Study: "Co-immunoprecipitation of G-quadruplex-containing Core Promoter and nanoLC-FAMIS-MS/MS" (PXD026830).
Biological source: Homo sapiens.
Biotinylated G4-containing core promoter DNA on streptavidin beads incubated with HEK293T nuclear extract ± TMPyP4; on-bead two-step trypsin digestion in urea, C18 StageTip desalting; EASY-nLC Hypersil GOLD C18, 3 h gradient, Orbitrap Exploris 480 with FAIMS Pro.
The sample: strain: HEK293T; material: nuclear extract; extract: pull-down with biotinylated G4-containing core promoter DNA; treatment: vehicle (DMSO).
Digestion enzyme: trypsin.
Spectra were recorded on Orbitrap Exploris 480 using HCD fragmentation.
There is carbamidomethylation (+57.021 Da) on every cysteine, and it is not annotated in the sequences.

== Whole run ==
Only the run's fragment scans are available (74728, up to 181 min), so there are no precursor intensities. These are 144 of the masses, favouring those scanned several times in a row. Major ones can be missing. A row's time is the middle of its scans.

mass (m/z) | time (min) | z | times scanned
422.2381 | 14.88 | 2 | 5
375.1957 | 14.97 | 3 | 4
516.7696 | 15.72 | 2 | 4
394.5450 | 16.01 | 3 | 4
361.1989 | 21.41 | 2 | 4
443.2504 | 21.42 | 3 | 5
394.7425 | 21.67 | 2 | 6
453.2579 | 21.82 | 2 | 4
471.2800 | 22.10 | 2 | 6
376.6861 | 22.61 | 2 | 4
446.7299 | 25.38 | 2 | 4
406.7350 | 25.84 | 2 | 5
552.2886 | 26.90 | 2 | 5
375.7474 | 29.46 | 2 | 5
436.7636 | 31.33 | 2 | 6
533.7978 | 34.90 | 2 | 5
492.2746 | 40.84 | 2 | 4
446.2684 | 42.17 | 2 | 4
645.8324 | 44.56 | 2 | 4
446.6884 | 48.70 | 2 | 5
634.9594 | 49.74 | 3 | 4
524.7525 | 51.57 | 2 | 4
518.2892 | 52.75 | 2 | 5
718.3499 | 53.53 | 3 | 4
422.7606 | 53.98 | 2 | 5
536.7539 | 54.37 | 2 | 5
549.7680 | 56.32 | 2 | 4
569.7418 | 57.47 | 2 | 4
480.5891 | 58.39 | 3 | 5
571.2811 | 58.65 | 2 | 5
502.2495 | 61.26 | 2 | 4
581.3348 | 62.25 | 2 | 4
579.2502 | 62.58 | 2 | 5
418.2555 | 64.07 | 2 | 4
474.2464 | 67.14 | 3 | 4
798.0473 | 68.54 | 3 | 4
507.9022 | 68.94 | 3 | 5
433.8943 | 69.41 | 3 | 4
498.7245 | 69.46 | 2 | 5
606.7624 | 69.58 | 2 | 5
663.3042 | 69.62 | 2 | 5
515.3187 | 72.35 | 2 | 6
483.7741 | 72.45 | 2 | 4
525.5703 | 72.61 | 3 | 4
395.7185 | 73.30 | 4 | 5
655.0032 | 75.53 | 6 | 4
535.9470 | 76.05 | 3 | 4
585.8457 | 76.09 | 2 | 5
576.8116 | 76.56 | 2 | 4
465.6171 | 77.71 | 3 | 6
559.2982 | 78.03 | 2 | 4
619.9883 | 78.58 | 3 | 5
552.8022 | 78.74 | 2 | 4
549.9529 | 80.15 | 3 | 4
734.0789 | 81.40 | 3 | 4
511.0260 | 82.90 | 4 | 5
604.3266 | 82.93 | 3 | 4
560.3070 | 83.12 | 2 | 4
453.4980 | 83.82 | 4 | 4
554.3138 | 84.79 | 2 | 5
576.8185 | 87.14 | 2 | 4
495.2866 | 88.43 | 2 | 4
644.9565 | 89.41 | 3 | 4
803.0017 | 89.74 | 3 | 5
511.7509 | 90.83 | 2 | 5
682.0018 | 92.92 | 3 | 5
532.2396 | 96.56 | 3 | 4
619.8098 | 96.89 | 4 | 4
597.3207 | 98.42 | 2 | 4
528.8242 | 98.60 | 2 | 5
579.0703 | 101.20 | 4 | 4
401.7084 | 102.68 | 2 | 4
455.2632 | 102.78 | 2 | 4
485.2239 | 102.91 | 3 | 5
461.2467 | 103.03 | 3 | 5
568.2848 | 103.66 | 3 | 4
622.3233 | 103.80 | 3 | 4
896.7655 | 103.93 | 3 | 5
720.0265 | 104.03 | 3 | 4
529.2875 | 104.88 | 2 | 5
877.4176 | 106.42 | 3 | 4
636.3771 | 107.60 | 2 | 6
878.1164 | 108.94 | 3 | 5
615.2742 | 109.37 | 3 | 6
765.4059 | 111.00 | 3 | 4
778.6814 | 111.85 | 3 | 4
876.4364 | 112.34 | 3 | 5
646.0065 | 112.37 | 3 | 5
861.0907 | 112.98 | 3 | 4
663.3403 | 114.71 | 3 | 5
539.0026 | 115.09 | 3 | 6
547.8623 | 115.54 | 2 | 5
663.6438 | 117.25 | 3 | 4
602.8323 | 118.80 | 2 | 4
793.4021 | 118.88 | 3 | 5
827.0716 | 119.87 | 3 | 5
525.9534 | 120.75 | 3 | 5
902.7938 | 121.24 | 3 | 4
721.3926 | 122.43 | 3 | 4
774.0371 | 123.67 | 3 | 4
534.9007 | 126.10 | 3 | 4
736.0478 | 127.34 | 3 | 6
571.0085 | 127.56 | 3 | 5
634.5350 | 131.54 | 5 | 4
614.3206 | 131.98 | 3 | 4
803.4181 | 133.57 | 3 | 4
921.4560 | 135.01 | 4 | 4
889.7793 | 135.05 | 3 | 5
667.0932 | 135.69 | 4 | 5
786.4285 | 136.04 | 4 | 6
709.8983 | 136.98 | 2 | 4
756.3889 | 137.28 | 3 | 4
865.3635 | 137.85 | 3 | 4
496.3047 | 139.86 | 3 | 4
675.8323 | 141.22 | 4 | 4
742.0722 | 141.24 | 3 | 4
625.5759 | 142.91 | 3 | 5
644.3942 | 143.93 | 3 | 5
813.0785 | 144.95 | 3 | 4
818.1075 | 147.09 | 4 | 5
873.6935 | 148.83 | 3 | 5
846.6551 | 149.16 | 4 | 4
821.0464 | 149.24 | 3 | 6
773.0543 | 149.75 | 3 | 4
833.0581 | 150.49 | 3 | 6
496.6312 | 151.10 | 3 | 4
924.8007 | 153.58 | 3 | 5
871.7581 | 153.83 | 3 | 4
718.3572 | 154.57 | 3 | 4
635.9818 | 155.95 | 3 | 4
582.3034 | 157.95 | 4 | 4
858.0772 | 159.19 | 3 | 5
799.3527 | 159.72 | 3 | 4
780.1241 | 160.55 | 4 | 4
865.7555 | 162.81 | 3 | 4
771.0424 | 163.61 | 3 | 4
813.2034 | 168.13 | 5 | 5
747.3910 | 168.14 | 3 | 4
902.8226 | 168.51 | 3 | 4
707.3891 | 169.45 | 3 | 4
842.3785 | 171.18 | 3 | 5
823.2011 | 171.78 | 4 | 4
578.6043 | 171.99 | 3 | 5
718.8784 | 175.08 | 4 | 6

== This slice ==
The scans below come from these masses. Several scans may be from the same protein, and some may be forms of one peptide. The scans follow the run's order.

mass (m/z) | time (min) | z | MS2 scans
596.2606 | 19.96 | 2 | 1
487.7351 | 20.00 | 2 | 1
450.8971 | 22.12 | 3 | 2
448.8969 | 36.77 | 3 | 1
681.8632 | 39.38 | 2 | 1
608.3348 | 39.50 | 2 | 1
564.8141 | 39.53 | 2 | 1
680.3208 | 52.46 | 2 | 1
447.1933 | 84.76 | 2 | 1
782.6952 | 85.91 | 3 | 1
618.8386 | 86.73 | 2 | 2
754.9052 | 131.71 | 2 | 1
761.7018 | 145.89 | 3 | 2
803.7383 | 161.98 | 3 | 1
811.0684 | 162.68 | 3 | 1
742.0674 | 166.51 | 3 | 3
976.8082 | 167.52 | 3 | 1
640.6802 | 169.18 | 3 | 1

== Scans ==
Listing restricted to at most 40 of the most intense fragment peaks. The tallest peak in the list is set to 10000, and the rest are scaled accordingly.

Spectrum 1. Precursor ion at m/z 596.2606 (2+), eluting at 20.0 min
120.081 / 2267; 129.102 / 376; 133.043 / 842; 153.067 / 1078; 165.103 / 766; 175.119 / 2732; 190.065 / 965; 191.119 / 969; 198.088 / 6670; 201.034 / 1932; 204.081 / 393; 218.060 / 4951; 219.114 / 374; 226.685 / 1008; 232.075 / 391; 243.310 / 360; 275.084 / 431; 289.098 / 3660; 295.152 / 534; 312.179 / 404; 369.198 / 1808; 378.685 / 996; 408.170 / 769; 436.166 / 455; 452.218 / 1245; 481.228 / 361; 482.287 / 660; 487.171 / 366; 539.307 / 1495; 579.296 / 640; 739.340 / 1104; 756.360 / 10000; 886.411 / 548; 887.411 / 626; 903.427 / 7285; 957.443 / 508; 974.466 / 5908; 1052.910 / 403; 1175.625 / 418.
Potential peptides:
- GCAFCGGLGHR (prob. 0.99)
Ion assignments: 756.360 = y7; 903.427 = y8; 974.466 = y9; 218.060 = b2; 289.098 = b3; 175.119 = y1; 120.081 = imm. F; 369.198 = y3; 539.307 = y5; 452.218 = y8++; 739.340 = y7-NH3; 378.685 = y7++; 191.119 = internal AF-CO; 190.065 = a2; 133.043 = imm. C(cam); 408.170 = a4; 482.287 = y4; 579.296 = y6-NH3; 295.152 = y2-NH3; 957.443 = y9-NH3; 436.166 = b4; 275.084 = internal CGG; 312.179 = y2; 204.081 = internal CA-CO; 232.075 = internal CA; 219.114 = internal AF

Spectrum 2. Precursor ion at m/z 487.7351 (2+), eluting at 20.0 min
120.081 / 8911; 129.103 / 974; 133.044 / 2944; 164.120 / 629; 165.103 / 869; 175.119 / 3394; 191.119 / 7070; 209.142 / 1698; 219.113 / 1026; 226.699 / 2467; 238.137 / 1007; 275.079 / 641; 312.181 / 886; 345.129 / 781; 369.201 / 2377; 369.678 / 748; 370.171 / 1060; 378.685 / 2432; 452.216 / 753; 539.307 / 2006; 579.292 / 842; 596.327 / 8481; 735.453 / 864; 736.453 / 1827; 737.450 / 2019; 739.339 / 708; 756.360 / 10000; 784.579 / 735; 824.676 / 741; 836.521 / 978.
Relative to scan 1, the neutral mass is about 217.05 Da lighter. Shared peaks include scan 1's y1, y2, y3, y5, y7, y7++ and y8++. Moved by the same mass: that scan's b4 to 219.113 (b2 here).
Potential peptides:
- AFCGGLGHR (prob. 0.99)
Ion assignments: 756.360 = y7; 120.081 = imm. F; 596.327 = y6; 191.119 = a2; 175.119 = y1; 133.044 = imm. C(cam); 378.685 = y7++; 369.201 = y3; 539.307 = y5; 370.171 = y7-NH3++; 219.113 = b2; 312.181 = y2; 452.216 = y8++; 739.339 = y7-NH3

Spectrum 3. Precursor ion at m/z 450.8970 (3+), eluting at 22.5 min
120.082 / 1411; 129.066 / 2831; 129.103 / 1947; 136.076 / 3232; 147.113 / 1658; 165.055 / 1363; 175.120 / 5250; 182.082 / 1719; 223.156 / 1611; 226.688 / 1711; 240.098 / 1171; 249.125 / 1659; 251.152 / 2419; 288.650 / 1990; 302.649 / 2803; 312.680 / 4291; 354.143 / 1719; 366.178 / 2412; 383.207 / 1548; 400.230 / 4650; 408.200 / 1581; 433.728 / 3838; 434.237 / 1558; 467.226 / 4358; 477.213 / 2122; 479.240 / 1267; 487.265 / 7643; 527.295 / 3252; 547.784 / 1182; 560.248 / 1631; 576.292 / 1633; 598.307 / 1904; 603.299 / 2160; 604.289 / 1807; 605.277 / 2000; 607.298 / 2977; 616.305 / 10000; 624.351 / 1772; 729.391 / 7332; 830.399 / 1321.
Potential peptides:
- QQDLHLESPQR (prob. 0.99)
Ion assignments: 616.305 = y5; 487.265 = y4; 729.391 = y6; 175.120 = y1; 400.230 = y3; 467.226 = b4-H2O; 433.728 = y7++; 302.649 = b5-H2O++; 251.152 = internal LH; 366.178 = internal DLH; 603.299 = y10-NH3++; 605.277 = b5-NH3; 604.289 = b5-H2O; 354.143 = b3-H2O; 223.156 = internal LH-CO; 383.207 = y3-NH3; 547.784 = y9++; 240.098 = b2-NH3

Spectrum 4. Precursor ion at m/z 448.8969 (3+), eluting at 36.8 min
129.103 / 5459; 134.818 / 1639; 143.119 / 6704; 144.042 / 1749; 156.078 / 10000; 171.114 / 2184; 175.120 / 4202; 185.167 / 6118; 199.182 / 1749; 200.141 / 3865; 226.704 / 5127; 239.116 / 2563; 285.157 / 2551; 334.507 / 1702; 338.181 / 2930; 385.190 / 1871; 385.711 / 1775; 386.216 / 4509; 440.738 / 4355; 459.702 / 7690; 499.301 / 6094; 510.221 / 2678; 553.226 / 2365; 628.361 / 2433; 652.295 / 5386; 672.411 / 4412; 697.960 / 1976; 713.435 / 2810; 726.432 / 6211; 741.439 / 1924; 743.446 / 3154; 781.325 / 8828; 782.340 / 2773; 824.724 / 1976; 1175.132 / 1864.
Potential peptides:
- VLLTHEVMCSR (prob. 0.99)
Ion assignments: 781.325 = y6; 459.702 = y7++; 185.167 = a2; 652.295 = y5; 175.120 = y1; 510.221 = y8++; 553.226 = y4

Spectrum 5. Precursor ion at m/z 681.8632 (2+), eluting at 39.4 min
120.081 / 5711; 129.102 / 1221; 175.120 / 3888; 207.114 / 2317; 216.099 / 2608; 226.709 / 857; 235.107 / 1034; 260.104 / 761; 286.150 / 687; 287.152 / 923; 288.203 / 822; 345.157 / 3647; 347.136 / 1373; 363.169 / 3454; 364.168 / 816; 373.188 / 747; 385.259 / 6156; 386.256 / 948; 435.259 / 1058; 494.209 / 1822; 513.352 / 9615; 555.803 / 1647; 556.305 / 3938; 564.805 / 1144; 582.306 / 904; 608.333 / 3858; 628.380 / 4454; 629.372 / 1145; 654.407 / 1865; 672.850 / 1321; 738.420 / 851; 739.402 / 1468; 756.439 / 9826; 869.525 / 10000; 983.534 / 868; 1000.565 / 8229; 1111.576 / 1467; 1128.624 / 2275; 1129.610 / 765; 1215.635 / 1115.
Potential peptides:
- FSQMLQDKPLR (prob. 0.99)
Ion assignments: 869.525 = y7; 756.439 = y6; 513.352 = y4; 1000.565 = y8; 385.259 = y3; 120.081 = imm. F; 628.380 = y5; 556.305 = y9-NH3++; 175.120 = y1; 608.333 = y10++; 345.157 = b3-H2O; 363.169 = b3; 216.099 = internal SQ; 207.114 = a2; 1128.624 = y9; 494.209 = b4; 555.803 = y9-H2O++; 739.402 = y6-NH3; 435.259 = y7++; 235.107 = b2; 983.534 = y8-NH3; 738.420 = y6-H2O; 288.203 = y2

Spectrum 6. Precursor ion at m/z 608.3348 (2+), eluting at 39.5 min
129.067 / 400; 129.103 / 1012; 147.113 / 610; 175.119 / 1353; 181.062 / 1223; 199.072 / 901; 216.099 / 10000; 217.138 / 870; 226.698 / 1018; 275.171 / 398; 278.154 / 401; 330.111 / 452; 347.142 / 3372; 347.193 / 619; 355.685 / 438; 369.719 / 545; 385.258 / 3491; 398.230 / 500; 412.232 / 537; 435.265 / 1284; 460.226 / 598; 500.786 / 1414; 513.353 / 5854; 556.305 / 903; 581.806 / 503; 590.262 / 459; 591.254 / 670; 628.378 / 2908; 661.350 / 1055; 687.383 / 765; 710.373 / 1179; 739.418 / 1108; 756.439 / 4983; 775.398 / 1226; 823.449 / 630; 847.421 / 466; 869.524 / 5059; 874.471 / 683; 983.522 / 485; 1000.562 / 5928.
Compared with scan 5, the neutral mass is about 147.06 Da lighter. The peaks in common include scan 5's y1, y3, y4, y5, y6, y7, y7++ and y8.
Potential peptides:
- SQMLQDKPLR (prob. 0.90)
Ion assignments: 216.099 = b2; 1000.562 = y8; 513.353 = y4; 869.524 = y7; 756.439 = y6; 385.258 = y3; 347.142 = b3; 628.378 = y5; 500.786 = y8++; 175.119 = y1; 435.265 = y7++; 739.418 = y6-NH3; 556.305 = y9-NH3++; 199.072 = b2-NH3; 460.226 = b4; 369.719 = y6-H2O++; 330.111 = b3-NH3

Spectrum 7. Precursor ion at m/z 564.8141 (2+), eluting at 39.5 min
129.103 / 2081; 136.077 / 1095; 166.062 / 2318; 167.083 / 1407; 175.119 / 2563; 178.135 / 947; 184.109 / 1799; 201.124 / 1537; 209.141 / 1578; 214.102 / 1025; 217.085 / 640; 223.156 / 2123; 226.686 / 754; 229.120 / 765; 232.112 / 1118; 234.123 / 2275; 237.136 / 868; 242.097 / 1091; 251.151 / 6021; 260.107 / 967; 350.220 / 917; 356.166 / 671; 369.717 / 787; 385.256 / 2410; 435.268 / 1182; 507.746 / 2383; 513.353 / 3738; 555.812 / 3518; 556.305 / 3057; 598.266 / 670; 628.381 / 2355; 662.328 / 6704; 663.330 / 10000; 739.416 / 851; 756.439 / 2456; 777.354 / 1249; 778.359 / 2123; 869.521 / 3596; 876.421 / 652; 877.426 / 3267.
Compared with scan 6, the neutral mass is about 87.04 Da lighter. The peaks in common include scan 6's y1, y3, y4, y5, y6, y7 and y7++. Shifted by that mass: scan 6's b3 to 260.107 (b2 here).
Potential peptides:
- QMLQDKPLR (prob. 0.99)
Ion assignments: 513.353 = y4; 869.521 = y7; 555.812 = p-H2O++; 556.305 = p-NH3++; 175.119 = y1; 756.439 = y6; 385.256 = y3; 628.381 = y5; 435.268 = y7++; 232.112 = a2; 242.097 = b2-H2O; 260.107 = b2; 739.416 = y6-NH3; 369.717 = y6-H2O++; 356.166 = b3-NH3; 598.266 = b5-H2O

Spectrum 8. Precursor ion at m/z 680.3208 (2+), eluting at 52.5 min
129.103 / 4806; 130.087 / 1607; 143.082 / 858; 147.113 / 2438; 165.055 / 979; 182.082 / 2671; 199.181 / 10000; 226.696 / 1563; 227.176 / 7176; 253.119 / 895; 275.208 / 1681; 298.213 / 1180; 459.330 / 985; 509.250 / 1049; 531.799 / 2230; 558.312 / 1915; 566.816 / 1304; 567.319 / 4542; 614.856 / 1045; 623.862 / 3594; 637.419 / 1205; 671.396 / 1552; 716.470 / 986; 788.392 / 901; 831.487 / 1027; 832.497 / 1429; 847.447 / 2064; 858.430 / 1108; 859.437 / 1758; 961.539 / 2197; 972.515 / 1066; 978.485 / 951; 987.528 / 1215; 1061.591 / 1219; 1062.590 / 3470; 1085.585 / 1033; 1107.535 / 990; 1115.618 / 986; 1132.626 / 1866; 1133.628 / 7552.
Potential peptides:
- AAASAHPLQMEAY (prob. 0.90)
Ion assignments: 182.082 = y1; 847.447 = b9; 509.250 = b6; 1107.535 = b11; 978.485 = b10; 253.119 = y2; 143.082 = b2

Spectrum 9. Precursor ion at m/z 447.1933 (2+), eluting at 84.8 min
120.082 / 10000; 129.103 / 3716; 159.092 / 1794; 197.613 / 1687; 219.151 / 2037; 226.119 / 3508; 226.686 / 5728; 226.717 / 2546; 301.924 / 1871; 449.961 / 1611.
Potential peptides: unidentified

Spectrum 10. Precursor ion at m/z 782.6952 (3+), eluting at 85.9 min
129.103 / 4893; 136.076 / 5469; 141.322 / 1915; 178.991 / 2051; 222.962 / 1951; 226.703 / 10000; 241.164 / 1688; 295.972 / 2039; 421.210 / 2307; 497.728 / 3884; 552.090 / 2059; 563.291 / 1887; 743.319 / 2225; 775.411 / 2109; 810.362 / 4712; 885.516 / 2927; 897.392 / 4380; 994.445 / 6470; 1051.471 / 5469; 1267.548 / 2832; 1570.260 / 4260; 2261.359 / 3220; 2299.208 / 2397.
Potential peptides:
- EKYPDAVYLSEGPSSCSMGIR (prob. 0.90)
Ion assignments: 994.445 = y9; 136.076 = imm. Y; 1051.471 = y10; 810.362 = y7; 897.392 = y8; 497.728 = y9++; 1267.548 = y12; 421.210 = b3; 563.291 = y5

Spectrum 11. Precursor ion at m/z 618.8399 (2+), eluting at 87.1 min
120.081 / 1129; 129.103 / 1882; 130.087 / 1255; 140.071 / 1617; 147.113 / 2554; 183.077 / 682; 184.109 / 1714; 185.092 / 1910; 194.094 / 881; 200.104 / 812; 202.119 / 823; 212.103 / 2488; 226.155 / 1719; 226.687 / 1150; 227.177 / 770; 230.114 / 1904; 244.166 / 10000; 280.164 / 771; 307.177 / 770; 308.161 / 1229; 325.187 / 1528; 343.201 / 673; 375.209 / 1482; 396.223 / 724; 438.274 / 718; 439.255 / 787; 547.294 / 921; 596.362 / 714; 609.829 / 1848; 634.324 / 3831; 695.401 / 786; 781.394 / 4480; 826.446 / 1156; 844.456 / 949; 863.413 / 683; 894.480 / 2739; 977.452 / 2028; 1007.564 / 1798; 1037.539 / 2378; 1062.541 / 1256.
Potential peptides:
- QTLLFSATMPK (prob. 0.90)
Ion assignments: 244.166 = y2; 781.394 = y7; 634.324 = y6; 894.480 = y8; 147.113 = y1; 212.103 = b2-H2O; 230.114 = b2; 129.103 = y1-H2O; 609.829 = p-H2O++; 1007.564 = y9; 226.155 = y2-H2O; 325.187 = b3-H2O; 375.209 = y3; 130.087 = y1-NH3; 120.081 = imm. F; 844.456 = b8-H2O; 547.294 = y5; 202.119 = a2; 439.255 = b4-NH3; 227.177 = internal LL; 438.274 = b4-H2O; 343.201 = b3

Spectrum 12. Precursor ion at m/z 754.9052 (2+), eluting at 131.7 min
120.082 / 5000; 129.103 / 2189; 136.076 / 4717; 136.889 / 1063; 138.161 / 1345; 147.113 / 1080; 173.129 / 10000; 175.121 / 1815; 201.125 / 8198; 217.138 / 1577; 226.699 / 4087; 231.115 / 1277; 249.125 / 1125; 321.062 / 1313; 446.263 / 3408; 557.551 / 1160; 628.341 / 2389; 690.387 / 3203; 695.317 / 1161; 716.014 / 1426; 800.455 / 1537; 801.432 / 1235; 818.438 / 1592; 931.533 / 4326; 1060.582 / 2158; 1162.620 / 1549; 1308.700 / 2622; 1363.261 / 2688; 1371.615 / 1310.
Potential peptides:
- TVFTELQLMGLEK (prob. 0.99)
Ion assignments: 173.129 = a2; 201.125 = b2; 120.082 = imm. F; 931.533 = y8; 446.263 = y4; 690.387 = y6; 1308.700 = y11; 129.103 = y1-H2O; 1060.582 = y9; 818.438 = y7; 231.115 = internal FT-H2O; 801.432 = y7-NH3; 249.125 = internal FT; 147.113 = y1

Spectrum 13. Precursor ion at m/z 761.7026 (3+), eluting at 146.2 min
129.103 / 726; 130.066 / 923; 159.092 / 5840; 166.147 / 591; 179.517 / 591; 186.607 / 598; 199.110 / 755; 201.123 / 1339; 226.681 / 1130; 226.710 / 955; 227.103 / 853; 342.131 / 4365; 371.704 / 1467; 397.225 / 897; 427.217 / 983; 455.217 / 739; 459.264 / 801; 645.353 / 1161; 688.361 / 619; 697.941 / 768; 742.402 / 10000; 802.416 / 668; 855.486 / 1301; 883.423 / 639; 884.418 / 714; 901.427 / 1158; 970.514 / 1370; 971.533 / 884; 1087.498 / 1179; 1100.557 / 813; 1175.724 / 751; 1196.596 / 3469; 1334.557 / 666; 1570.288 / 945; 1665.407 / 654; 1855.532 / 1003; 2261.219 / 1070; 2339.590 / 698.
Potential peptides:
- ESCKPIWWPEDIPWANVR (prob. 0.90)
Ion assignments: 742.402 = y6; 159.092 = imm. W; 342.131 = internal PED; 371.704 = y6++; 970.514 = y8; 855.486 = y7; 1087.498 = b8; 645.353 = y5; 901.427 = b7; 397.225 = internal PIW; 227.103 = internal PE; 459.264 = y4; 199.110 = internal PE-CO; 455.217 = internal PEDI; 883.423 = b7-H2O

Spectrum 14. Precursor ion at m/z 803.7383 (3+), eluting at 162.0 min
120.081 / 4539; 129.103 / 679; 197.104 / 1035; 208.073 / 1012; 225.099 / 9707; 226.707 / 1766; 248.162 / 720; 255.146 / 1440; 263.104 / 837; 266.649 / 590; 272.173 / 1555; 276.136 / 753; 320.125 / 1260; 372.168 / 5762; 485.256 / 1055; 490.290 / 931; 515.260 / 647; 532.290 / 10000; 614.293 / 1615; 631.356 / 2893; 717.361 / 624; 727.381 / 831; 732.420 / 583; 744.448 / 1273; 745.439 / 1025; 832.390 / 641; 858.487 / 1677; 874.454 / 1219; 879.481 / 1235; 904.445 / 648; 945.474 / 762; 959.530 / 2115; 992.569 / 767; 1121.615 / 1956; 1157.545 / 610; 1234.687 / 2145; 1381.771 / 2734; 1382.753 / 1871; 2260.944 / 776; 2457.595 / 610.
Potential peptides:
- FDGALNVDLTEFQTNLVPYPR (prob. 0.99)
Ion assignments: 532.290 = y4; 120.081 = imm. F; 631.356 = y5; 959.530 = y8; 858.487 = y7; 272.173 = y2; 255.146 = y2-NH3; 744.448 = y6; 320.125 = b3; 263.104 = b2; 945.474 = b9; 276.136 = internal FQ; 515.260 = y4-NH3; 832.390 = b8; 717.361 = b7; 1157.545 = b11-H2O; 266.649 = y4++
Likely interfering peptide: SHFIEIFLEELTK (2+), giving 225.099 = b2; 248.162 = y2; 372.168 = b3; 485.256 = b4; 490.290 = y4; 614.293 = b5; 727.381 = b6; 732.420 = y6; 874.454 = b7; 879.481 = y7; 992.569 = y8; 1121.615 = y9; 1381.771 = y11

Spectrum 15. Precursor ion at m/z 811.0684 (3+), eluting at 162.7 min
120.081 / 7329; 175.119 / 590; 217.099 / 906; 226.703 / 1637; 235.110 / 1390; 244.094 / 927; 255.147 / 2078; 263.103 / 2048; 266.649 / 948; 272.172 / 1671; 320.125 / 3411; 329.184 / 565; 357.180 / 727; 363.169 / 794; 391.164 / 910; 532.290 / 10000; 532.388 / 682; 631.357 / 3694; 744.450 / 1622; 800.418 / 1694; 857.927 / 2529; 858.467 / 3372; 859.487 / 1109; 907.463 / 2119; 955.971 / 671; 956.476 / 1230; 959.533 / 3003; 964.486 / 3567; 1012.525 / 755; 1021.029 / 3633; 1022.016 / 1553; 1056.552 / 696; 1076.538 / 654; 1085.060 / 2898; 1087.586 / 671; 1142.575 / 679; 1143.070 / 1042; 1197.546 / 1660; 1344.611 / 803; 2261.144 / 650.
Against scan 14, the neutral mass is about 21.99 Da heavier. Shared peaks include that scan's b2, b3, y2, y4, y4++, y5, y6 and y8.
Potential peptides:
- FDGALNVDLTEFQTNLVPYPR and a sodium ion in place of a proton (+21.982 Da), position not fixed by the fragments (prob. 0.90)
Ion assignments: 532.290 = y4; 120.081 = imm. F; 631.357 = y5; 1021.029 = y17++; 964.486 = y16++; 320.125 = b3; 959.533 = y8; 1085.060 = y19++; 857.927 = y14++; 907.463 = y15++; 255.147 = y2-NH3; 263.103 = b2; 800.418 = y13++; 272.172 = y2; 1197.546 = b11; 744.450 = y6; 235.110 = a2; 956.476 = y16-NH3++ 13C; 1143.070 = y20++ 13C; 266.649 = y4++; 244.094 = internal DGA; 391.164 = b4; 1344.611 = b12; 363.169 = a4; 1012.525 = y17-NH3++; 357.180 = internal DGAL; 1056.552 = y18++; 1142.575 = y20++; 1087.586 = y9; 955.971 = y16-NH3++; 1076.538 = y19-NH3++; 175.119 = y1; 329.184 = internal TNL

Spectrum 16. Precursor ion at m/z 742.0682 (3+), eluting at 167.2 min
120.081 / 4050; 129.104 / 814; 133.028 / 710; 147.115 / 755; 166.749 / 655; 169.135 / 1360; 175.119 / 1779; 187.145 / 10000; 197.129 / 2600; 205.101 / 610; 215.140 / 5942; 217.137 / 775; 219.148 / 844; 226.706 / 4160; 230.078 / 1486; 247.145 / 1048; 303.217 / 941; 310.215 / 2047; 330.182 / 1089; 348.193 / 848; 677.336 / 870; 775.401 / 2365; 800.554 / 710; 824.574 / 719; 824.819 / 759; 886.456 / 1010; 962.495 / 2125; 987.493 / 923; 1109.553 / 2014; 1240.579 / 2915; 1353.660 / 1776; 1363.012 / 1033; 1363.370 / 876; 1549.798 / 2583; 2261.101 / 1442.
Potential peptides:
- TLVFTLPVIMFCLEQEKR (prob. 0.90)
Ion assignments: 187.145 = a2; 215.140 = b2; 120.081 = imm. F; 1240.579 = y9; 197.129 = b2-H2O; 1549.798 = y12; 775.401 = y12++; 310.215 = internal LPV; 1109.553 = y8; 175.119 = y1; 1353.660 = y10; 330.182 = internal VFT-H2O; 247.145 = internal VF; 303.217 = y2; 677.336 = y10++; 348.193 = internal VFT; 219.148 = internal VF-CO

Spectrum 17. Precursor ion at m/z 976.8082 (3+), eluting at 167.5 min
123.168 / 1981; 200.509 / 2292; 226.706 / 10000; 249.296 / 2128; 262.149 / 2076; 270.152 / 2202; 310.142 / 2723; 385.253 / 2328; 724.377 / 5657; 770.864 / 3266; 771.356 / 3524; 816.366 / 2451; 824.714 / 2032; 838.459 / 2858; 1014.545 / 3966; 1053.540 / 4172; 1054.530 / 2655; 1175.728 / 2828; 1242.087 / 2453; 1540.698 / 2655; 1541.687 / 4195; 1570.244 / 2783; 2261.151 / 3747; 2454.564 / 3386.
Potential peptides:
- LSSAVTDLNIIMEPTECSELSEFVSR selected as M+1 (prob. 0.60)
Ion assignments: 724.377 = y6; 1053.540 = y9; 1014.545 = b10; 770.864 = y13++; 1540.698 = y13; 270.152 = b3-H2O; 262.149 = y2

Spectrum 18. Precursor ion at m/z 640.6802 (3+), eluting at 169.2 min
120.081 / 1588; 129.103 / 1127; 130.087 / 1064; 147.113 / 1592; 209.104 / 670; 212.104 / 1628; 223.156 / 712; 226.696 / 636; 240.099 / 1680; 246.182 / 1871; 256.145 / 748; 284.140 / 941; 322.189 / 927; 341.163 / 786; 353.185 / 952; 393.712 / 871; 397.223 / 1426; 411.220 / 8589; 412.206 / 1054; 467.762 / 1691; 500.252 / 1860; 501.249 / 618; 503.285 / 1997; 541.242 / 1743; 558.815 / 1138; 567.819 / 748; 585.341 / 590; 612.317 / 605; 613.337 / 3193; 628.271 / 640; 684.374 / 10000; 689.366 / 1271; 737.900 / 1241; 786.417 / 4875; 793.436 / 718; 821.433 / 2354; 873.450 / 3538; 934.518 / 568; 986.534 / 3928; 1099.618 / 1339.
Potential peptides: no reliable match

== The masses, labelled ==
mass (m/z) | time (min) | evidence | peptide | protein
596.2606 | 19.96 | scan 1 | GCAFCGGLGHR | DDX41
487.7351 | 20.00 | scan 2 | AFCGGLGHR | DDX41
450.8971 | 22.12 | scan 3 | QQDLHLESPQR | CCDC86
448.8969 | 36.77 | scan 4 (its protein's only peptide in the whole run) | VLLTHEVMCSR | EBF2 (rests on one peptide)
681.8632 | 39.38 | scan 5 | FSQMLQDKPLR | CCDC86
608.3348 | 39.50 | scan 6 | SQMLQDKPLR | CCDC86
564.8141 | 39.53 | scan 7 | QMLQDKPLR | CCDC86
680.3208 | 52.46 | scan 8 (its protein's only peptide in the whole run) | AAASAHPLQMEAY | TCF7L2 (or a close relative) (rests on one peptide)
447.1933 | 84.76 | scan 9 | no label | -
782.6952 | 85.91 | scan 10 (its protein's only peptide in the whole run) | EKYPDAVYLSEGPSSCSMGIR | CENPP (rests on one peptide)
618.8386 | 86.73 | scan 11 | QTLLFSATMPK | DDX41
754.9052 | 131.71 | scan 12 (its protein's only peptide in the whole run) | TVFTELQLMGLEK | BARX1 (rests on one peptide)
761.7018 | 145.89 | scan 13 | ESCKPIWWPEDIPWANVR | NRF1
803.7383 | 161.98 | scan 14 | FDGALNVDLTEFQTNLVPYPR | TUBA1B (or a close relative)
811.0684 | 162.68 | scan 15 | FDGALNVDLTEFQTNLVPYPR + a sodium ion in place of a proton (+21.982 Da) (site open) | TUBA1B (or a close relative)
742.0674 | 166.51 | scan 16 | TLVFTLPVIMFCLEQEKR | DDX41
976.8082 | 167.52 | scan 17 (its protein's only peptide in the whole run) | LSSAVTDLNIIMEPTECSELSEFVSR selected as M+1 (uncertain) | CENPP, if the peptide is right (rests on one peptide)
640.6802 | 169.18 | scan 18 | no label | -

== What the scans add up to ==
- Scans 1, 2, 11 and 16: 4 peptides of Probable ATP-dependent RNA helicase DDX41 (DDX41, Q9UJV9). These scans cover residues 232-249, 370-380 and 581-591 of its 622 residues.
- Scans 3, 5, 6 and 7: 4 peptides of Coiled-coil domain-containing protein 86 (CCDC86, Q9H6F5). These scans cover residues 95-105 and 254-264 of its 360 residues.